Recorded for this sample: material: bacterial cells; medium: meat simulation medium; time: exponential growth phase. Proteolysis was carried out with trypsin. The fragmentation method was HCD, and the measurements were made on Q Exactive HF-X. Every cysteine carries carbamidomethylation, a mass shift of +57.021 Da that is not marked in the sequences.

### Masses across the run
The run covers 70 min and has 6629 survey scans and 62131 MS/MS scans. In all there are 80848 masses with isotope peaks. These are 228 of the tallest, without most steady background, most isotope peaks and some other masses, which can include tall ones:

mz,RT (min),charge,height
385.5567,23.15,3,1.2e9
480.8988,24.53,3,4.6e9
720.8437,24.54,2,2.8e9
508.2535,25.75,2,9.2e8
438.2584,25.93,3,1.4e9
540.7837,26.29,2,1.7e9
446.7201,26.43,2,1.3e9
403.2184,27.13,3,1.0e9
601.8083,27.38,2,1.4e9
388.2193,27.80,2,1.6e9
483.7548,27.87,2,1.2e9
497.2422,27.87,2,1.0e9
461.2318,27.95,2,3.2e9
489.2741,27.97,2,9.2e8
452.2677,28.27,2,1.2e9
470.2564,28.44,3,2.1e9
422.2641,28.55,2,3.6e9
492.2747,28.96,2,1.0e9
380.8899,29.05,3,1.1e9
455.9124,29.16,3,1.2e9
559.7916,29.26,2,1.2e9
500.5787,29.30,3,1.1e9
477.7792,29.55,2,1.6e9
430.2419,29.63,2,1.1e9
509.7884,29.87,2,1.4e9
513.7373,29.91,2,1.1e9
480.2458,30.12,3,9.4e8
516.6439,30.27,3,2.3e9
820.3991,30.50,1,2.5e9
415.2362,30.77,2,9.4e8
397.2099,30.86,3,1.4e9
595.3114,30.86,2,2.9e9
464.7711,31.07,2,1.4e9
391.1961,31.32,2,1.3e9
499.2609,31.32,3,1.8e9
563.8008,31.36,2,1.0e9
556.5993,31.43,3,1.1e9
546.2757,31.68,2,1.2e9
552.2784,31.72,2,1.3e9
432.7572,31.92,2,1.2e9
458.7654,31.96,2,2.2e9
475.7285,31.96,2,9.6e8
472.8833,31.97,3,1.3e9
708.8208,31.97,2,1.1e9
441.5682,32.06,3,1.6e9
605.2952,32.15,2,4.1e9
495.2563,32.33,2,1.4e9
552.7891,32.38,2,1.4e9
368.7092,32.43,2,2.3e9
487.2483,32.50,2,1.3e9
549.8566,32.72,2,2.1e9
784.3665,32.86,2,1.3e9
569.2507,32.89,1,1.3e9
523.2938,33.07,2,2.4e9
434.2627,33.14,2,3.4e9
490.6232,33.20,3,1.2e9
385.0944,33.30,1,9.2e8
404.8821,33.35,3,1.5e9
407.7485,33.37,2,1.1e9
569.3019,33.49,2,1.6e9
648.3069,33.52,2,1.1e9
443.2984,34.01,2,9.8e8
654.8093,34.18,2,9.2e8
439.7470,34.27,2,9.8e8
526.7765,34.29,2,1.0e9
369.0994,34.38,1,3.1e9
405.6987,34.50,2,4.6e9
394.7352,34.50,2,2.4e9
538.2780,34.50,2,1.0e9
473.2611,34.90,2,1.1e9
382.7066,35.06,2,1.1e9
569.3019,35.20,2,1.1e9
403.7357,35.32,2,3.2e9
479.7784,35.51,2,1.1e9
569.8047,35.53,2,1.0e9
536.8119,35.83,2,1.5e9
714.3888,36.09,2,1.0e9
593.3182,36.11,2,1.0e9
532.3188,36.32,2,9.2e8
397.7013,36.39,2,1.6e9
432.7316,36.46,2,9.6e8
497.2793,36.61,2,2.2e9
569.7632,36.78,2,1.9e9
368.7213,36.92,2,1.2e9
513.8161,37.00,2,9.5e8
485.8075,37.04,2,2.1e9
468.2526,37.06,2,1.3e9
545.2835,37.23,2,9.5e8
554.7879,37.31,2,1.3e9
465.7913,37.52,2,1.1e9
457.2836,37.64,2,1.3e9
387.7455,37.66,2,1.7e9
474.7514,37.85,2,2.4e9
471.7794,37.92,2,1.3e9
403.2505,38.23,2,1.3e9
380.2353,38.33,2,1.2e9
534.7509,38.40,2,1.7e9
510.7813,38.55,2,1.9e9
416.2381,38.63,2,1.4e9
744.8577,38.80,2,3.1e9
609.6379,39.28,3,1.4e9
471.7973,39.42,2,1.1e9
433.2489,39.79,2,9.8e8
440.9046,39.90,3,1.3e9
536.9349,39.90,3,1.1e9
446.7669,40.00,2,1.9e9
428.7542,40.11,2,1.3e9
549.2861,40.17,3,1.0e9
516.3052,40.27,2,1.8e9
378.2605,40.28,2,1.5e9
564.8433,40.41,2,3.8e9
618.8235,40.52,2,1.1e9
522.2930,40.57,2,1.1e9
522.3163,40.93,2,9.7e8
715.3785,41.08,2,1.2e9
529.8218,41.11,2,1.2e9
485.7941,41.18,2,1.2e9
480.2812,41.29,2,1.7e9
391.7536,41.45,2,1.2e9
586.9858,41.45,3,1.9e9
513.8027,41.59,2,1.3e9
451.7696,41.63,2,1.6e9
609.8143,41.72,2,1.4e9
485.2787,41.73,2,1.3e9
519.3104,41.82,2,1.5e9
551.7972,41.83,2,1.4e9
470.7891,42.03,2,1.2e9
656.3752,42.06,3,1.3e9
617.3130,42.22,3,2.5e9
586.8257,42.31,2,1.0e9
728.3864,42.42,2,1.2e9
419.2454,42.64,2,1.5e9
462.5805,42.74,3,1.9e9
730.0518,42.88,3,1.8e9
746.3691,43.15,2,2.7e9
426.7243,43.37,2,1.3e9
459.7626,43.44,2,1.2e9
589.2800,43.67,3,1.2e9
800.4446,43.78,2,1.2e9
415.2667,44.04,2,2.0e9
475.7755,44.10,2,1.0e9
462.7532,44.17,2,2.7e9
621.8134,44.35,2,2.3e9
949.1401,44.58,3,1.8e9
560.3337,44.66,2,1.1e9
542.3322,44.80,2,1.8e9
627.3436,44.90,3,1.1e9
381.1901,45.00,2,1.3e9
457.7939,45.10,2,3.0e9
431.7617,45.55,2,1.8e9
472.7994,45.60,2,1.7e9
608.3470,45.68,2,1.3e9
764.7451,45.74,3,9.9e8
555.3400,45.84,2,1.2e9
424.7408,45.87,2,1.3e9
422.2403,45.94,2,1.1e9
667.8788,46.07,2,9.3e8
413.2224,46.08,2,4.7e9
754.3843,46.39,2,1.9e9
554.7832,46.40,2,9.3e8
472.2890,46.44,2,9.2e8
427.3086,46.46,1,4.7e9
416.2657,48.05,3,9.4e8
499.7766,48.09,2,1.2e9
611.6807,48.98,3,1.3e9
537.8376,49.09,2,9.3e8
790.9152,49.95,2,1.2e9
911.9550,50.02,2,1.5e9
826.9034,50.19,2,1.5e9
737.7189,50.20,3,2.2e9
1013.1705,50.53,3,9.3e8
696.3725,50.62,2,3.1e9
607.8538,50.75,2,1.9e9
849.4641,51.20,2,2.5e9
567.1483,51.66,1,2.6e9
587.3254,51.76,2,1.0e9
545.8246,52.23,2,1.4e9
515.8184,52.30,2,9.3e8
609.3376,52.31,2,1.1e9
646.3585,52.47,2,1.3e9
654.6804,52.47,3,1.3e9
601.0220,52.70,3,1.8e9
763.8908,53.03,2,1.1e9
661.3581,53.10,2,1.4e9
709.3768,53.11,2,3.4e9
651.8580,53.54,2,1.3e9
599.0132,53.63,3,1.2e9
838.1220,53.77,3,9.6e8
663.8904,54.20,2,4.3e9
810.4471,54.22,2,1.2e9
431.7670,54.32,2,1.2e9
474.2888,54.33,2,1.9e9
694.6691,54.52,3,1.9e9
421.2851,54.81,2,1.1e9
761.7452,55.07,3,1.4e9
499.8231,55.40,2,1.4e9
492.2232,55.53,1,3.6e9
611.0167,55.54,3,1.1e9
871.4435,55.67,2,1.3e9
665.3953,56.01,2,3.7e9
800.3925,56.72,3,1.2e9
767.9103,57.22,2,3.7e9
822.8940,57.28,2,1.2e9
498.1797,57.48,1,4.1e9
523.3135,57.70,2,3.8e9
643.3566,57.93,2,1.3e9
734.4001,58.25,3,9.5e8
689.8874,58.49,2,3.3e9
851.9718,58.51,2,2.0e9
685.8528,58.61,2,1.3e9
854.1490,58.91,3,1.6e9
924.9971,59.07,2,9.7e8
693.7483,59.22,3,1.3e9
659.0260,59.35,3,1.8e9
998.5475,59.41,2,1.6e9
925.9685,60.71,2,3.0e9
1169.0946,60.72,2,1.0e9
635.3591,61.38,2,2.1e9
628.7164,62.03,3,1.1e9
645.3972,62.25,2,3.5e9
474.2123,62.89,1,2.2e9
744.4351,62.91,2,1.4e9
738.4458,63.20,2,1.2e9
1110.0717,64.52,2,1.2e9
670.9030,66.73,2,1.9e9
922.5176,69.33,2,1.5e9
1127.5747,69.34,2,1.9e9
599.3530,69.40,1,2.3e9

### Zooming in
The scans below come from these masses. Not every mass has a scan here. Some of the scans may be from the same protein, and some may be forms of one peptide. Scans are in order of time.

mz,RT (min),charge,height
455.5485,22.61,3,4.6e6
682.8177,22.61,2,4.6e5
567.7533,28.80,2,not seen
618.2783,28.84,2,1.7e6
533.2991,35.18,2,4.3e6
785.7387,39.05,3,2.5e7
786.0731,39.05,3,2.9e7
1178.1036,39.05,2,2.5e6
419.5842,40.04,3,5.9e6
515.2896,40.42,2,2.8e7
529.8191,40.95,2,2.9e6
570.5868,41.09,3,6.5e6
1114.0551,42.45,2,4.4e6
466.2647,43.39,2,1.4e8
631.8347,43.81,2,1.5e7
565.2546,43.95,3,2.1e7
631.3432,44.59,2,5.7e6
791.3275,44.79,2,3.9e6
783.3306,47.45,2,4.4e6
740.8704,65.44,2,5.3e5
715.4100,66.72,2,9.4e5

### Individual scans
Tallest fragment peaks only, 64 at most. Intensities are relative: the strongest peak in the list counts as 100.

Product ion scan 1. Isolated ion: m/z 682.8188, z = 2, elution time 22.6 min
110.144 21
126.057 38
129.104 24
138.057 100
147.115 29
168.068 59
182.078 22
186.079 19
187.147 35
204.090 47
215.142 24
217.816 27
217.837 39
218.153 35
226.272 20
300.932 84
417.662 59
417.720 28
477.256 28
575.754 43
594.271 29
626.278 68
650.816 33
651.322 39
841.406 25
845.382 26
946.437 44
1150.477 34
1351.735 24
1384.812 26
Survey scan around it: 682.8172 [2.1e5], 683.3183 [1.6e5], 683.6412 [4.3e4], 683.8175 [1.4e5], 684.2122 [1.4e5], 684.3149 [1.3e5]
Potential peptides: {"ITGM(ox)TCAHCVAK": 0.99}
Source protein: Copper chaperone CopZ (copZ, A0AAW9JUF5)
Fragment assignments: 626.278 y11²⁺, 946.437 y8, 575.754 y10²⁺, 651.322 p-CH4SO²⁺ 13C, 218.153 y2, 187.147 a2, 650.816 p-CH4SO²⁺, 147.115 y1, 477.256 y4, 845.382 y7, 129.104 y1-H2O, 215.142 b2

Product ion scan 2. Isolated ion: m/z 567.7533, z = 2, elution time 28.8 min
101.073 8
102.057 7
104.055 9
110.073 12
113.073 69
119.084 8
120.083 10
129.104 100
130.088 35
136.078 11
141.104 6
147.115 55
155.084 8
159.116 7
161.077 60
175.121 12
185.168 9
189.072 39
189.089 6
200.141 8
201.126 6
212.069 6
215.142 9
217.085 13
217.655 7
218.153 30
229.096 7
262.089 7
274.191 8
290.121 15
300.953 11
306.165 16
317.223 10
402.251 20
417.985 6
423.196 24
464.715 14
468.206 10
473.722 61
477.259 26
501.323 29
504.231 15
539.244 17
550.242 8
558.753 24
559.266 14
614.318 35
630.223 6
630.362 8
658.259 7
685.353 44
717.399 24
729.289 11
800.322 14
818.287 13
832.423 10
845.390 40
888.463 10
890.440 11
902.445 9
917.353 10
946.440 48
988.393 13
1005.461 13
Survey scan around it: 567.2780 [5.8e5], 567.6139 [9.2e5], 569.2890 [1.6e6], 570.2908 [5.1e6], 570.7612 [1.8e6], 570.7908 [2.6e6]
Against scan 1, this peptide measures about 230.13 Da lighter. The peaks in common include scan 1's y1, y2, y4, y7 and y8.
Potential peptides: {"GMTCAHCVAK": 0.99}
Source protein: Copper chaperone CopZ (copZ, A0AAW9JUF5)
Fragment assignments: 129.104 y1-H2O, 473.722 y8²⁺, 161.077 a2, 147.115 y1, 946.440 y8, 685.353 y6, 845.390 y7, 189.072 b2, 614.318 y5, 130.088 y1-NH3, 218.153 y2, 477.259 y4, 423.196 y7²⁺, 558.753 p-H2O²⁺, 539.244 y9²⁺, 290.121 b3, 464.715 y8-H2O²⁺, 818.287 b7, 988.393 b9, 110.073 immonium H, 917.353 b8, 317.223 y3, 468.206 int. AHCV, 104.055 immonium M, 200.141 y2-H2O, 658.259 b6, 262.089 int. TC, 201.126 y2-NH3

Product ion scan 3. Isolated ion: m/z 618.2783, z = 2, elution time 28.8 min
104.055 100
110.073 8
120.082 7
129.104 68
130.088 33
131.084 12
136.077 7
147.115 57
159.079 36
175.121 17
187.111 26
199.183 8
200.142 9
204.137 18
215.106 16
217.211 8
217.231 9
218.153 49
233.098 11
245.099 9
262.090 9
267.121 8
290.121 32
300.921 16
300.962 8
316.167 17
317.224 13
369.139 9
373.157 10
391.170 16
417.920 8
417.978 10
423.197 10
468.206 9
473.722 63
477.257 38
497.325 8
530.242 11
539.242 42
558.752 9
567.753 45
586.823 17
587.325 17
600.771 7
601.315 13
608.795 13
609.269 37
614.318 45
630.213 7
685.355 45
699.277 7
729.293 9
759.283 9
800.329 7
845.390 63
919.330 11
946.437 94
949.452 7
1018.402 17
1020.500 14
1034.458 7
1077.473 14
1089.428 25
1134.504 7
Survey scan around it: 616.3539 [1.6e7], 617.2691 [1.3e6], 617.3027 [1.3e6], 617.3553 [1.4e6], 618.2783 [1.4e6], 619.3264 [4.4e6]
Relative to scan 2, this peptide measures about 101.05 Da heavier. Recurring here: that scan's y4, y5, y6, y7, y7²⁺, y8, y8²⁺ and y9²⁺. Shifted by that mass: scan 2's b2 to 290.121 (b3 here), b3 to 391.170 (b4 here), b7 to 919.330 (b8 here), b8 to 1018.402 (b9 here).
Potential peptides: {"TGMTCAHCVAK": 0.99}
Source protein: Copper chaperone CopZ (copZ, A0AAW9JUF5)
Fragment assignments: 104.055 immonium M, 946.437 y8, 129.104 y1-H2O, 473.722 y8²⁺, 845.390 y7, 147.115 y1, 218.153 y2, 614.318 y5, 685.355 y6, 567.753 y10²⁺, 539.242 y9²⁺, 477.257 y4, 609.269 p-H2O²⁺, 159.079 b2, 130.088 y1-NH3, 290.121 b3, 1018.402 b9, 391.170 b4, 1077.473 y9, 317.224 y3, 131.084 a2, 233.098 int. MT, 919.330 b8, 530.242 y9-H2O²⁺, 373.157 b4-H2O, 423.197 y7²⁺, 262.090 int. TC, 558.752 y10-H2O²⁺, 200.142 y2-H2O, 369.139 int. CAH, 468.206 int. AHCV, 110.073 immonium H, 1134.504 y10

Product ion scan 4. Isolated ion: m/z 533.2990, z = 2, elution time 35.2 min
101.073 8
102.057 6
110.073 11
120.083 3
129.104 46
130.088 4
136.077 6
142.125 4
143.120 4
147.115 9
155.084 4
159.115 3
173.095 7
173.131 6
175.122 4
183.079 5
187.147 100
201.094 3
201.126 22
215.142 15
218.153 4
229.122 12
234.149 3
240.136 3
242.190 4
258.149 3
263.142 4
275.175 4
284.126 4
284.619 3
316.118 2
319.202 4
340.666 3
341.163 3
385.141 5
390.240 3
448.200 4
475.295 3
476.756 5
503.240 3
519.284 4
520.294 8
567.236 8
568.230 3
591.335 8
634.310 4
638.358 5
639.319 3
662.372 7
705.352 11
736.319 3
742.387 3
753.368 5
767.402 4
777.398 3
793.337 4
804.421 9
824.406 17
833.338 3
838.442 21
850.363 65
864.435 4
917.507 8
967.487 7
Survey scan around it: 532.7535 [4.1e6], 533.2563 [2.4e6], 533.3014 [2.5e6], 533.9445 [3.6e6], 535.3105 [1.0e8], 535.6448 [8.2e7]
Potential peptides: {"LKAWYEQK": 0.90}
Source protein: Uncharacterized protein (RAK27_05670, A0AAW9K785)
Fragment assignments: 129.104 y1-H2O, 824.406 y6, 147.115 y1, 101.073 immonium Q, 662.372 b5, 136.077 immonium Y, 102.057 immonium E, 476.756 y7²⁺, 753.368 y5, 242.190 b2, 130.088 y1-NH3, 275.175 y2, 258.149 y2-NH3

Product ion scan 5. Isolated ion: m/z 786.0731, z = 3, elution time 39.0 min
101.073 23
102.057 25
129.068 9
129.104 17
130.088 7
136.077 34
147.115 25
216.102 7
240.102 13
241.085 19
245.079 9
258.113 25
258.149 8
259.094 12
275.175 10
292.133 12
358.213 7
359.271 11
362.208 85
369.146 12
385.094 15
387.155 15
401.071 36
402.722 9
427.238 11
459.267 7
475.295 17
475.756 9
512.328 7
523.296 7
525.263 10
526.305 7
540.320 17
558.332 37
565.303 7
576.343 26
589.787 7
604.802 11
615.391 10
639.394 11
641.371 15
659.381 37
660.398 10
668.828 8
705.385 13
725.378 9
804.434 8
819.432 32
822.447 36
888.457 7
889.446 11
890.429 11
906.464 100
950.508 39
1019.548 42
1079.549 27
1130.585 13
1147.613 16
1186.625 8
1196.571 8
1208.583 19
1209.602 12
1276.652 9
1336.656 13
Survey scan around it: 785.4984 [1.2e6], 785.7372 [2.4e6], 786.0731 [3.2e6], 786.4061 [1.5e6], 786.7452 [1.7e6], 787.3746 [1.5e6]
Potential peptides: {"KGTATVTYQEEQLSNETISQK picked at isotope +1": 0.99}
Source protein: Copper chaperone CopZ (copZ, A0AAW9JUF5)
Fragment assignments: 906.464 y8, 362.208 y3, 1019.548 y9, 950.508 b9, 659.381 b7, 558.332 b6, 822.447 b8, 136.077 immonium Y, 819.432 y7, 1079.549 b10, 576.343 y5, 102.057 immonium E, 147.115 y1, 258.113 int. QE, 101.073 immonium Q, 1208.583 b11, 241.085 int. EE-H2O, 540.320 b6-H2O, 129.104 y1-H2O, 475.295 y4, 1147.613 y10, 641.371 b7-H2O, 387.155 int. QEE, 705.385 y6, 1336.656 b12, 240.102 int. QE-H2O, 1130.585 y10-NH3, 292.133 int. YQ, 369.146 int. QEE-H2O, 259.094 int. EE, 604.802 b11²⁺, 889.446 y8-NH3, 890.429 b16²⁺, 275.175 y2, 402.722 b8-H2O²⁺, 725.378 b13²⁺, 475.756 b9²⁺, 1276.652 y11, 804.434 b8-H2O, 258.149 y2-NH3, 668.828 b12²⁺, 358.213 b4, 459.267 b5, 565.303 y10-H2O²⁺, 888.457 y8-H2O, 216.102 int. SQ, 130.088 y1-NH3

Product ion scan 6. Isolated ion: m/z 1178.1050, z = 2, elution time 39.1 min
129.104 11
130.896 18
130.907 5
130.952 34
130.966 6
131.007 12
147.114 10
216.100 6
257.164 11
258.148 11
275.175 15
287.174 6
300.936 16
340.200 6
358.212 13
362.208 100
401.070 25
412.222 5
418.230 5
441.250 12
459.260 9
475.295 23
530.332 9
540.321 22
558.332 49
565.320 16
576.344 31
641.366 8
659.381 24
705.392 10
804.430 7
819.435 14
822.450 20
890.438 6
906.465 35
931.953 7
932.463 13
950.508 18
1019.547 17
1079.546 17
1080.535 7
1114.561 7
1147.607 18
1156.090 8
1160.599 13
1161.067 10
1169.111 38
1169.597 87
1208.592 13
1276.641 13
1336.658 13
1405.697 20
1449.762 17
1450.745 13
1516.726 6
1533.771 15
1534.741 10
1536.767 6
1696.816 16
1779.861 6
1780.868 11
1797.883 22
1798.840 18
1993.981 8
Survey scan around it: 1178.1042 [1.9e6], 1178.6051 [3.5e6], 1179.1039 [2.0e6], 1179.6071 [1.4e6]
Potential peptides: {"KGTATVTYQEEQLSNETISQK": 0.99}
Source protein: Copper chaperone CopZ (copZ, A0AAW9JUF5)
Fragment assignments: 362.208 y3, 1169.597 p-NH3²⁺, 558.332 b6, 1169.111 p-H2O²⁺, 906.465 y8, 576.344 y5, 659.381 b7, 475.295 y4, 540.321 b6-H2O, 1797.883 y15, 1405.697 y12, 822.450 b8, 950.508 b9, 1147.607 y10, 1449.762 b13, 1019.547 y9, 1079.546 b10, 1696.816 y14, 1533.771 y13, 275.175 y2, 819.435 y7, 1276.641 y11, 932.463 b17-NH3²⁺, 358.212 b4, 1336.658 b12, 1208.592 b11, 441.250 b5-H2O, 258.148 y2-NH3, 257.164 y2-H2O, 129.104 y1-H2O, 1780.868 y15-NH3, 147.114 y1, 705.392 y6, 530.332 a6, 459.260 b5, 641.366 b7-H2O, 1993.981 b18, 931.953 b17-H2O²⁺, 804.430 b8-H2O, 1779.861 b16, 1536.767 b14, 216.100 int. SQ, 890.438 b16²⁺, 340.200 b4-H2O, 287.174 b3, 1516.726 y13-NH3

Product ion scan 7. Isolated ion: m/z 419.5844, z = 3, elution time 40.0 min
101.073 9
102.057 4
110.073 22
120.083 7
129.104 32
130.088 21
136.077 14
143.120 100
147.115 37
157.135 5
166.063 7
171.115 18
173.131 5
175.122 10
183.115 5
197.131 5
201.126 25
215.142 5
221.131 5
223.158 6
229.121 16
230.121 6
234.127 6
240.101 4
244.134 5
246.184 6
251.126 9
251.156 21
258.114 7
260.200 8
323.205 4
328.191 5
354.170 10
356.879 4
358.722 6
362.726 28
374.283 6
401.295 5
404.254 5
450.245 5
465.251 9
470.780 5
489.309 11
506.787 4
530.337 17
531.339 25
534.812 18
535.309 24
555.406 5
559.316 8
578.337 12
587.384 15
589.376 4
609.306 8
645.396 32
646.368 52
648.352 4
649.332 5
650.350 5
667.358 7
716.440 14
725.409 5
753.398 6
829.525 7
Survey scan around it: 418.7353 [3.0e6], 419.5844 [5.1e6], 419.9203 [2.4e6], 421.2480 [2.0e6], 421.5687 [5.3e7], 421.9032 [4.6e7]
Potential peptides: {"GIQELAGVDKVK": 0.99}
Source protein: Copper chaperone CopZ (copZ, A0AAW9JUF5)
Fragment assignments: 143.120 a2, 147.115 y1, 129.104 y1-H2O, 645.396 y6, 535.309 y10-NH3²⁺, 130.088 y1-NH3, 534.812 y10-H2O²⁺, 171.115 b2, 716.440 y7, 489.309 y4, 101.073 immonium Q, 829.525 y8, 358.722 y7²⁺, 374.283 y3, 246.184 y2, 470.780 y9-H2O²⁺, 102.057 immonium E, 323.205 y6²⁺

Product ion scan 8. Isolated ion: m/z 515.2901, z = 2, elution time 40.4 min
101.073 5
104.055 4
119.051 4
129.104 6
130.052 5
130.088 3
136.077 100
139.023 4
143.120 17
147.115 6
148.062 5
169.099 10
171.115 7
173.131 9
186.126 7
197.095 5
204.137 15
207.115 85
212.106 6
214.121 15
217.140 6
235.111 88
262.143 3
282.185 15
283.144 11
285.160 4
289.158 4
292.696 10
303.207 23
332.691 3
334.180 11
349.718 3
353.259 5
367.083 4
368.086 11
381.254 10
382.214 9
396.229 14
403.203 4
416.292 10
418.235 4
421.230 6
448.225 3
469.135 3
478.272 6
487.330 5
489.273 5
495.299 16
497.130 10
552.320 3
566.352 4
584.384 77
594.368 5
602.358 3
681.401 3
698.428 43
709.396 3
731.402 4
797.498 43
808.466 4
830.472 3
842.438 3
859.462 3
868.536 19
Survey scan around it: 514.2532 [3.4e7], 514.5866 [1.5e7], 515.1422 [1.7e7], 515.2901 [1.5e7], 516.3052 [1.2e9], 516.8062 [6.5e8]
Against scan 7, this peptide measures about 227.17 Da lighter. Shared peaks include that scan's b2 and y1. Shifted by that mass: that scan's y4 to 262.143 (y2 here), y6 to 418.235 (y4 here), y7 to 489.273 (y5 here), y8 to 602.358 (y6 here).
Potential peptides: {"GIQELAGVDK": 0.90}
Source protein: Copper chaperone CopZ (copZ, A0AAW9JUF5)
Fragment assignments: 143.120 a2, 171.115 b2, 129.104 y1-H2O, 147.115 y1, 421.230 y8-H2O²⁺, 101.073 immonium Q, 489.273 y5, 418.235 y4, 731.402 y7, 859.462 y8, 842.438 y8-NH3, 262.143 y2, 130.088 y1-NH3, 602.358 y6

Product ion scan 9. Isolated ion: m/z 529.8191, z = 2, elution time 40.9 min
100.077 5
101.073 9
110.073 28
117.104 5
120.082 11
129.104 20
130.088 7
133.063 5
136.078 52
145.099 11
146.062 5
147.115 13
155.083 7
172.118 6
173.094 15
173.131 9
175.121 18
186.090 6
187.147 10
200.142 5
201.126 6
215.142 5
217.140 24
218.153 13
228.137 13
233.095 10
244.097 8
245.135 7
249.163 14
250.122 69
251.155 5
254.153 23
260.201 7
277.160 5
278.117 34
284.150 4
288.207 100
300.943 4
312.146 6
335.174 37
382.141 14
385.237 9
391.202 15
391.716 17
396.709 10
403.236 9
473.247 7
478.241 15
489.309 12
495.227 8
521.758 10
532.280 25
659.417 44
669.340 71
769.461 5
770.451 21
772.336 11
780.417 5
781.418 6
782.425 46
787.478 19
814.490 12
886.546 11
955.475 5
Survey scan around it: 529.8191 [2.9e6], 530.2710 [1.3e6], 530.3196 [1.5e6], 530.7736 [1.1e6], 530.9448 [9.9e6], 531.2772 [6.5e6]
Potential peptides: {"ATVQGLTQLK": 0.99}
Source protein: Small ribosomal subunit protein uS5 (rpsE, A0AAW9JV27)
Fragment assignments: 659.417 y6, 254.153 b3-H2O, 770.451 y7-NH3, 129.104 y1-H2O, 787.478 y7, 173.094 b2, 147.115 y1, 489.309 y4, 145.099 a2, 886.546 y8, 101.073 immonium Q, 385.237 y7-H2O²⁺, 130.088 y1-NH3, 260.201 y2, 155.083 b2-H2O, 769.461 y7-H2O

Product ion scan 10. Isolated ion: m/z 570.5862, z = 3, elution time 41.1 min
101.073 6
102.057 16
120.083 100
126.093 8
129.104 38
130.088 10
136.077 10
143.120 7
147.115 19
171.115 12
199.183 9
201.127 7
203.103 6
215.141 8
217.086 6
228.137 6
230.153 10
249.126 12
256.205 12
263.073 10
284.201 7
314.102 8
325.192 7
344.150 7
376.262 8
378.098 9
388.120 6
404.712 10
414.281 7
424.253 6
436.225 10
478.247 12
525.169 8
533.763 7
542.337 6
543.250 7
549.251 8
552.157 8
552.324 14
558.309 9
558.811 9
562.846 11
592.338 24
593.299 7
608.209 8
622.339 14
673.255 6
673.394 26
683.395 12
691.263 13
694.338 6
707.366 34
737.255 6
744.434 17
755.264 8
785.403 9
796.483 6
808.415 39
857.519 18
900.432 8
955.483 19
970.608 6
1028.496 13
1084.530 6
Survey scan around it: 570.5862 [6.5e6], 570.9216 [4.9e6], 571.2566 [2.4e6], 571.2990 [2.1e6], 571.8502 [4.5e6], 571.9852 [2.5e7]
Potential peptides: {"M(ox)DDFTEFTDSETKK": 0.99}
Source protein: Uncharacterized protein (RAK27_05670, A0AAW9K785)
Fragment assignments: 120.083 immonium F, 808.415 y7, 129.104 y1-H2O, 707.366 y6, 592.338 y5, 955.483 y8, 147.115 y1, 102.057 immonium E, 691.263 b6-CH4SO, 478.247 y8²⁺, 249.126 int. FT, 130.088 y1-NH3, 263.073 b2, 404.712 y7²⁺, 230.153 int. TK, 378.098 b3, 376.262 y3, 549.251 p-CH4SO³⁺, 608.209 b5-H2O, 525.169 b4, 314.102 b3-CH4SO, 755.264 b6, 533.763 y9-H2O²⁺, 593.299 y10²⁺, 737.255 b6-H2O, 217.086 int. TD, 1084.530 y9
Looks chimeric with: LGADYGINYR, 2+, precursor 571.29. Ions: 171.115 b2, 622.339 y5, 785.403 y6, 900.432 y7, 1028.496 y9

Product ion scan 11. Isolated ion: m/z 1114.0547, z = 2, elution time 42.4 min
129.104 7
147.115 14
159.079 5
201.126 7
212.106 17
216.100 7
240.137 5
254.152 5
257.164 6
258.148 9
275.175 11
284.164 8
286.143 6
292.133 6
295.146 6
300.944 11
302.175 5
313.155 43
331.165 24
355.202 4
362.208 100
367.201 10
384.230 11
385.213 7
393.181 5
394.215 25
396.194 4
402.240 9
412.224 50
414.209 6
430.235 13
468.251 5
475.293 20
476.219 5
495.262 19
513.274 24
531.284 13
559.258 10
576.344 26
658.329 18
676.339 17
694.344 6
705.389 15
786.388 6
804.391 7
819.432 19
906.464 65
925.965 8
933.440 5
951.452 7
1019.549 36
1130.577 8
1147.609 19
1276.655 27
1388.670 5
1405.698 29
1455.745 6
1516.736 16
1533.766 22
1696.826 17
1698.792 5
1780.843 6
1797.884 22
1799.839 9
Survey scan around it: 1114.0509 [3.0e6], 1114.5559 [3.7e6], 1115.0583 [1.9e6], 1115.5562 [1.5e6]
Compared with scan 6, this peptide measures about 128.10 Da lighter. Recurring here: scan 6's y8, y9, y10, y11, y12, y13, y14 and y15. Moved by the same mass: scan 6's b3 to 159.079 (b2 here), b5 to 331.165 (b4 here), b6 to 430.235 (b5 here), b7 to 531.284 (b6 here), b8 to 694.344 (b7 here).
Potential peptides: {"GTATVTYQEEQLSNETISQK": 0.99}
Source protein: Copper chaperone CopZ (copZ, A0AAW9JUF5)
Fragment assignments: 362.208 y3, 906.464 y8, 412.224 b5-H2O, 313.155 b4-H2O, 1019.549 y9, 1405.698 y12, 1276.655 y11, 576.344 y5, 331.165 b4, 513.274 b6-H2O, 1797.884 y15, 1533.766 y13, 475.293 y4, 819.432 y7, 1147.609 y10, 676.339 b7-H2O, 212.106 b3-H2O, 1696.826 y14, 1516.736 y13-NH3, 705.389 y6, 147.115 y1, 430.235 b5, 531.284 b6, 275.175 y2, 258.148 y2-NH3, 402.240 a5, 1130.577 y10-NH3, 284.164 int. TVT-H2O, 201.126 int. TV, 216.100 int. SQ, 804.391 b8-H2O, 129.104 y1-H2O, 951.452 b9, 292.133 int. YQ, 1780.843 y15-NH3, 694.344 b7, 257.164 y2-H2O, 933.440 b9-H2O, 393.181 int. TYQ, 1388.670 y12-NH3, 302.175 int. TVT, 159.079 b2

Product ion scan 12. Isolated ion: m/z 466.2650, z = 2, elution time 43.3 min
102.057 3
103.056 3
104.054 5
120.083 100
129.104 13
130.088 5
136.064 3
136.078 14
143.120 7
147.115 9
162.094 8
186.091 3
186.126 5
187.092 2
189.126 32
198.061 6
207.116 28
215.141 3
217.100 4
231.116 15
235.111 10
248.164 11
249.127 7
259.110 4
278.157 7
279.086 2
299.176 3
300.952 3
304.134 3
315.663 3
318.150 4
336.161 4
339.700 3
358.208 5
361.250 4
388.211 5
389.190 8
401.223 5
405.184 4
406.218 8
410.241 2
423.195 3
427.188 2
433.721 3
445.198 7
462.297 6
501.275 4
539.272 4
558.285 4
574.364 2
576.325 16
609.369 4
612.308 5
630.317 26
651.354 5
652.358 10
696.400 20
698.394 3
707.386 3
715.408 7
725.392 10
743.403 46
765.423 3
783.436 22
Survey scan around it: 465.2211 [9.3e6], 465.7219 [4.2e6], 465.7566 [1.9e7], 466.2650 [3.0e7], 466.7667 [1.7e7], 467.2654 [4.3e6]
Potential peptides: {"GKSVEEILG": 0.45, "none of these": 0.55}
Source protein: Small ribosomal subunit protein uS5 (rpsE, A0AAW9JV27), if the peptide is right
Fragment assignments: 743.403 b7, 189.126 y2, 630.317 b6, 725.392 b7-H2O, 715.408 a7, 445.198 int. SVEE, 186.126 b2, 612.308 b6-H2O, 501.275 b5, 102.057 immonium E, 315.663 b6²⁺

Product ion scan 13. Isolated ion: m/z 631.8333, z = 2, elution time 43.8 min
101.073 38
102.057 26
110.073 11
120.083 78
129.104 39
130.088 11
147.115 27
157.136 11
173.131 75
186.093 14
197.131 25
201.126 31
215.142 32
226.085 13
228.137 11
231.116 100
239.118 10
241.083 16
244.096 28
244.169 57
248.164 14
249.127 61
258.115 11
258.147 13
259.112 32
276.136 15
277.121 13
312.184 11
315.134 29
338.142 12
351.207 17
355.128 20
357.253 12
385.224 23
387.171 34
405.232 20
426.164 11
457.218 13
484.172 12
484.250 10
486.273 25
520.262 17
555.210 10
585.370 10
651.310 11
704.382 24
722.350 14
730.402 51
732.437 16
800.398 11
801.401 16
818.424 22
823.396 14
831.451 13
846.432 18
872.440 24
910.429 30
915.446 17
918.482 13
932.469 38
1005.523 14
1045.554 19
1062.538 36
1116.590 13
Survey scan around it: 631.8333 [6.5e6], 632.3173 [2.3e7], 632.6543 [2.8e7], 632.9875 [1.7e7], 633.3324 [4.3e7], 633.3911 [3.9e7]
Potential peptides: {"SLGSSTPIN(deam)MVR": 0.99}
Source protein: Small ribosomal subunit protein uS5 (rpsE, A0AAW9JV27)
Fragment assignments: 173.131 a2, 730.402 y6, 1062.538 y10, 201.126 b2, 405.232 y3, 520.262 y4, 1005.523 y9, 831.451 y7, 918.482 y8, 258.147 b3

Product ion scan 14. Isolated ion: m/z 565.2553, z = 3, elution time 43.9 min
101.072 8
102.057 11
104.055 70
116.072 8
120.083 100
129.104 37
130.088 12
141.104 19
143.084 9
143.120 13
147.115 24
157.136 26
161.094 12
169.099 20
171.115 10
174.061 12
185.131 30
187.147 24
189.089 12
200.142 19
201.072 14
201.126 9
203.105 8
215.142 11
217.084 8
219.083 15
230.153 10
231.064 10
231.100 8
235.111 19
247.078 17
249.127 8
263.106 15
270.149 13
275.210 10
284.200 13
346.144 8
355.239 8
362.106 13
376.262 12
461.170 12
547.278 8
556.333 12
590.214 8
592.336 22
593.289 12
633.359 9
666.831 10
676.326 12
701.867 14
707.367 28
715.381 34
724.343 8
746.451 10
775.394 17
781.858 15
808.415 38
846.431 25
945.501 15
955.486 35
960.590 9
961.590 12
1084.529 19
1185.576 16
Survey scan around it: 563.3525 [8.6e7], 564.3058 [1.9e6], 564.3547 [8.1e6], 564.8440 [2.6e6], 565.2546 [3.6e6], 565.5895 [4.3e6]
Compared with scan 10, this peptide measures about 15.99 Da lighter. Shared peaks include scan 10's y1, y3, y5, y6, y7, y8, y9 and y10²⁺. Moved by the same mass: scan 10's b2 to 247.078, b3 to 362.106.
Potential peptides: {"MDDFTEFTDSETKK": 0.99}
Source protein: Uncharacterized protein (RAK27_05670, A0AAW9K785)
Fragment assignments: 120.083 immonium F, 104.055 immonium M, 808.415 y7, 129.104 y1-H2O, 955.486 y8, 707.367 y6, 147.115 y1, 592.336 y5, 235.111 int. DF-CO, 1084.529 y9, 247.078 b2, 1185.576 y10, 781.858 y13²⁺, 219.083 a2, 263.106 int. DF, 362.106 b3, 593.289 y10²⁺, 189.089 int. TD-CO, 376.262 y3, 130.088 y1-NH3, 102.057 immonium E, 230.153 int. TK, 666.831 y11²⁺, 275.210 y2, 231.064 int. DD, 249.127 int. FT, 231.100 int. TE, 217.084 int. TD, 724.343 y12²⁺, 203.105 int. TE-CO

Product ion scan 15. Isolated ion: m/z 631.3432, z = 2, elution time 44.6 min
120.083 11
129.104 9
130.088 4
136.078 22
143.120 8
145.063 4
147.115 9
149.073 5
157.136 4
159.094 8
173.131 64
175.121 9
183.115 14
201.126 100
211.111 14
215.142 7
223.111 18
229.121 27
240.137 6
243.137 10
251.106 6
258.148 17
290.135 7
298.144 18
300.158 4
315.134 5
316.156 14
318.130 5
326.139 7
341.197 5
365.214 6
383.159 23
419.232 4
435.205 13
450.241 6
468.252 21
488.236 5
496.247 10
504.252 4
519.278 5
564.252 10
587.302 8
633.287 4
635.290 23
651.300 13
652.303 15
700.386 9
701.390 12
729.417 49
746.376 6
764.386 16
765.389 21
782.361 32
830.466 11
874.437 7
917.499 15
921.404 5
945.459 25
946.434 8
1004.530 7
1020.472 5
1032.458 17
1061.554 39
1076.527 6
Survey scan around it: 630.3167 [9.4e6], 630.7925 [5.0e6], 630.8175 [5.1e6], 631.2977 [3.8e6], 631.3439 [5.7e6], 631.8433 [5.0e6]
Compared with scan 13, this peptide measures about 0.98 Da lighter. Shared peaks include scan 13's b2 and b3. Shifted by that mass: scan 13's y4 to 519.278, y6 to 729.417, y7 to 830.466, y8 to 917.499, y9 to 1004.530.
Potential peptides: {"SLGSSTPINMVR": 0.99}
Source protein: Small ribosomal subunit protein uS5 (rpsE, A0AAW9JV27)
Fragment assignments: 201.126 b2, 173.131 a2, 729.417 y6, 1061.554 y10, 258.148 b3, 917.499 y8, 183.115 b2-H2O, 830.466 y7, 175.121 y1, 1004.530 y9, 240.137 b3-H2O, 365.214 y6²⁺, 519.278 y4
Looks chimeric with: DLSYFAECQK, 2+, precursor 630.79. Ions: 147.115 y1, 229.121 b2, 316.156 b3, 435.205 y3, 564.252 y4, 635.290 y5, 782.361 y6, 1032.458 y8

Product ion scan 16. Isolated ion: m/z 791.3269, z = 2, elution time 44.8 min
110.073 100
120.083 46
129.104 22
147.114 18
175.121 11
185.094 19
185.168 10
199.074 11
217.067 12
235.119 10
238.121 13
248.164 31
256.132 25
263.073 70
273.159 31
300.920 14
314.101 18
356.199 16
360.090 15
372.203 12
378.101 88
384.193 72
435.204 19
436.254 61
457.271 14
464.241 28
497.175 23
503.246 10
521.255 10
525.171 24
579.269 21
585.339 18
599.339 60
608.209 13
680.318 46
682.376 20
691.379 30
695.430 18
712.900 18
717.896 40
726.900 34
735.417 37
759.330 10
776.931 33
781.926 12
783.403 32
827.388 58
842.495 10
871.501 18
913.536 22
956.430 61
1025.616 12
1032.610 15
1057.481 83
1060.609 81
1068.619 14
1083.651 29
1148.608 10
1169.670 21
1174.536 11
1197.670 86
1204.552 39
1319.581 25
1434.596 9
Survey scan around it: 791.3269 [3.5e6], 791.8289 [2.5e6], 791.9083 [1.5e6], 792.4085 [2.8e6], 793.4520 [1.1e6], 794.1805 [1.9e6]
Against scan 10, this peptide measures about 128.10 Da lighter. Recurring here: scan 10's b2, b3, b4 and y1. Shifted by that mass: that scan's y3 to 248.164 (y2 here), y5 to 464.241 (y4 here), y6 to 579.269 (y5 here), y7 to 680.318 (y6 here), y8 to 827.388 (y7 here).
Potential peptides: {"M(ox)DDFTEFTDSETK": 0.99}
Source protein: Uncharacterized protein (RAK27_05670, A0AAW9K785)
Fragment assignments: 378.101 b3, 1057.481 y9, 263.073 b2, 956.430 y8, 827.388 y7, 120.083 immonium F, 680.318 y6, 1204.552 y10, 248.164 y2, 464.241 y4, 1319.581 y11, 525.171 b4, 497.175 a4, 129.104 y1-H2O, 579.269 y5, 147.114 y1, 314.101 b3-CH4SO, 360.090 b3-H2O, 608.209 b5-H2O, 199.074 b2-CH4SO, 759.330 p-CH4SO²⁺, 1434.596 y12

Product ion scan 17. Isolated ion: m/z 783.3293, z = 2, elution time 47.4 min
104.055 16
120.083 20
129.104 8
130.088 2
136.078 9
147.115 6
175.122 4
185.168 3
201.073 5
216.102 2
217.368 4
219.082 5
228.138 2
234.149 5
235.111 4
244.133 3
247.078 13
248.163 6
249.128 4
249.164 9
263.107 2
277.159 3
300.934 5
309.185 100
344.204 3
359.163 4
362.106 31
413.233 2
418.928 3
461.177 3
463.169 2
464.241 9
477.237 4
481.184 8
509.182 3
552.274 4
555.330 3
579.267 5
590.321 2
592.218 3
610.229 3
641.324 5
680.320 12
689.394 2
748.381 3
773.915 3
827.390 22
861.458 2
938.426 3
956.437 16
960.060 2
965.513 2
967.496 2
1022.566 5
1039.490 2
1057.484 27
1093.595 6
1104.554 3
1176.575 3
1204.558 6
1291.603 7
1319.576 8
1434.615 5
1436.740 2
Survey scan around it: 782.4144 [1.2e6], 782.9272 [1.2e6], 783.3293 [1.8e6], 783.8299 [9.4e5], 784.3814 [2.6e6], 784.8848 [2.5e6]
Compared with scan 16, the neutral mass is about 16.00 Da lighter. Shared peaks include scan 16's y5, y6, y7, y8, y9, y10, y11 and y12. Shifted by that mass: scan 16's b2 to 247.078, b3 to 362.106, b4 to 509.182.
Potential peptides: {"MDDFTEFTDSETK": 0.99}
Source protein: Uncharacterized protein (RAK27_05670, A0AAW9K785)
Fragment assignments: 362.106 b3, 1057.484 y9, 827.390 y7, 120.083 immonium F, 956.437 y8, 104.055 immonium M, 247.078 b2, 680.320 y6, 464.241 y4, 481.184 a4, 129.104 y1-H2O, 1319.576 y11, 1204.558 y10, 147.115 y1, 248.163 y2, 579.267 y5, 1434.615 y12, 219.082 a2, 235.111 int. DF-CO, 249.128 int. FT, 938.426 y8-H2O, 592.218 b5-H2O, 509.182 b4, 610.229 b5, 263.107 int. DF, 130.088 y1-NH3

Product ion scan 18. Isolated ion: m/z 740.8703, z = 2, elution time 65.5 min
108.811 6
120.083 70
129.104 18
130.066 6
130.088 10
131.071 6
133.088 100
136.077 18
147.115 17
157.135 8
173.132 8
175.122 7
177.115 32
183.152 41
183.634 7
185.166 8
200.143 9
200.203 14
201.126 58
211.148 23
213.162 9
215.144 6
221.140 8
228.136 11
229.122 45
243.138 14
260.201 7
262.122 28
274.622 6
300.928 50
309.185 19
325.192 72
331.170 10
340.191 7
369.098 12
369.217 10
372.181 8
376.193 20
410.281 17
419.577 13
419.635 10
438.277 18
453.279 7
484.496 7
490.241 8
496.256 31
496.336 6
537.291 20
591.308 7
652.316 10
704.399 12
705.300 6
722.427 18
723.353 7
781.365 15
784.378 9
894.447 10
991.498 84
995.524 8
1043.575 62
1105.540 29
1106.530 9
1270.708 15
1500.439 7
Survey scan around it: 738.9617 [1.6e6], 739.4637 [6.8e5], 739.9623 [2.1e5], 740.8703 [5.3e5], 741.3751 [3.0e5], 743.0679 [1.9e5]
Potential peptides: {"DLFNPIEDFGWK": 0.99}
Source protein: CatB-related O-acetyltransferase (RAK27_01825, A0AAW9JYX9)
Fragment assignments: 991.498 y8, 325.192 int. NPI, 120.083 immonium F, 201.126 a2, 229.122 b2, 496.256 y8²⁺, 1105.540 y9, 376.193 b3, 537.291 y4, 129.104 y1-H2O, 147.115 y1, 781.365 y6, 894.447 y7, 130.088 y1-NH3, 652.316 y5, 490.241 b4, 340.191 int. PIE

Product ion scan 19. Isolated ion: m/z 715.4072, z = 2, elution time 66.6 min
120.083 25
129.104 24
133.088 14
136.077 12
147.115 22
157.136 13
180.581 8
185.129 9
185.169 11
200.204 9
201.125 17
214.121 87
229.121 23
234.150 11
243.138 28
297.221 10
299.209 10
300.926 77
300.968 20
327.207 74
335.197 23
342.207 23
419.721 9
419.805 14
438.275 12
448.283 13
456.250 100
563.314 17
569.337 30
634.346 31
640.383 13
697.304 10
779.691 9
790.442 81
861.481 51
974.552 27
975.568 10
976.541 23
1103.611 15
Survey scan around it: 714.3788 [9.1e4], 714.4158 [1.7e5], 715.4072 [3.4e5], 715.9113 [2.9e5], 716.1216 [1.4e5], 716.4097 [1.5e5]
Potential peptides: {"(carb)-AVLELAGVADITSK": 0.90}
Source protein: Small ribosomal subunit protein uS5 (rpsE, A0AAW9JV27)
Fragment assignments: 456.250 b4, 214.121 b2, 790.442 y8, 327.207 b3, 861.481 y9, 634.346 y6, 569.337 b5, 243.138 int. LE, 129.104 y1-H2O, 342.207 int. VLE, 229.121 int. DI, 335.197 y3, 147.115 y1, 563.314 y5, 201.125 int. DI-CO, 1103.611 y11, 640.383 b6, 157.136 int. LA-CO, 448.283 y4, 234.150 y2, 299.209 a3, 185.129 int. LA

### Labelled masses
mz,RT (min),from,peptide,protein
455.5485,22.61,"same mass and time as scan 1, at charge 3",ITGM(ox)TCAHCVAK,copZ
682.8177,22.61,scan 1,ITGM(ox)TCAHCVAK,copZ
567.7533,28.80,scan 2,GMTCAHCVAK,copZ
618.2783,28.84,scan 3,TGMTCAHCVAK,copZ
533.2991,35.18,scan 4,LKAWYEQK,Uncharacterized protein (A0AAW9K785)
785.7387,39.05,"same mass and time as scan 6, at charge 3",KGTATVTYQEEQLSNETISQK,copZ
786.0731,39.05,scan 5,KGTATVTYQEEQLSNETISQK picked at isotope +1,copZ
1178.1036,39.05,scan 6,KGTATVTYQEEQLSNETISQK,copZ
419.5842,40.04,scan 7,GIQELAGVDKVK,copZ
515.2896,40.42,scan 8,GIQELAGVDK,copZ
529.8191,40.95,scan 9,ATVQGLTQLK,rpsE
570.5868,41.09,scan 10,M(ox)DDFTEFTDSETKK,Uncharacterized protein (A0AAW9K785)
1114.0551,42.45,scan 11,GTATVTYQEEQLSNETISQK,copZ
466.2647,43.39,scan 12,GKSVEEILG (only a guess),"rpsE, if the peptide is right"
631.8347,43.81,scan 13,SLGSSTPIN(deam)MVR,rpsE
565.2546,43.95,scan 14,MDDFTEFTDSETKK,Uncharacterized protein (A0AAW9K785)
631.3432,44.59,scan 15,SLGSSTPINMVR,rpsE
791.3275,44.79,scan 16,M(ox)DDFTEFTDSETK,Uncharacterized protein (A0AAW9K785)
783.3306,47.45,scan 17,MDDFTEFTDSETK,Uncharacterized protein (A0AAW9K785)
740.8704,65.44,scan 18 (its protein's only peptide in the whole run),DLFNPIEDFGWK,CatB-related O-acetyltransferase (A0AAW9JYX9) (rests on one peptide)
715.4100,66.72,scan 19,(carb)-AVLELAGVADITSK,rpsE

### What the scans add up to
- Scans 1, 2, 3, 5, 6, 7, 8 and 11: 7 peptides of Copper chaperone CopZ (copZ, A0AAW9JUF5). These scans cover residues 7-18, 22-33 and 38-58 of its 69 residues.
- Scans 4, 10, 14, 16 and 17: 3 peptides of Uncharacterized protein (RAK27_05670, A0AAW9K785). These scans cover residues 1-14 and 42-49 of its 76 residues.
- Scans 9, 13, 15 and 19: 3 peptides of Small ribosomal subunit protein uS5 (rpsE, A0AAW9JV27). These scans cover residues 113-148 of its 166 residues. Scan 12 may belong here too.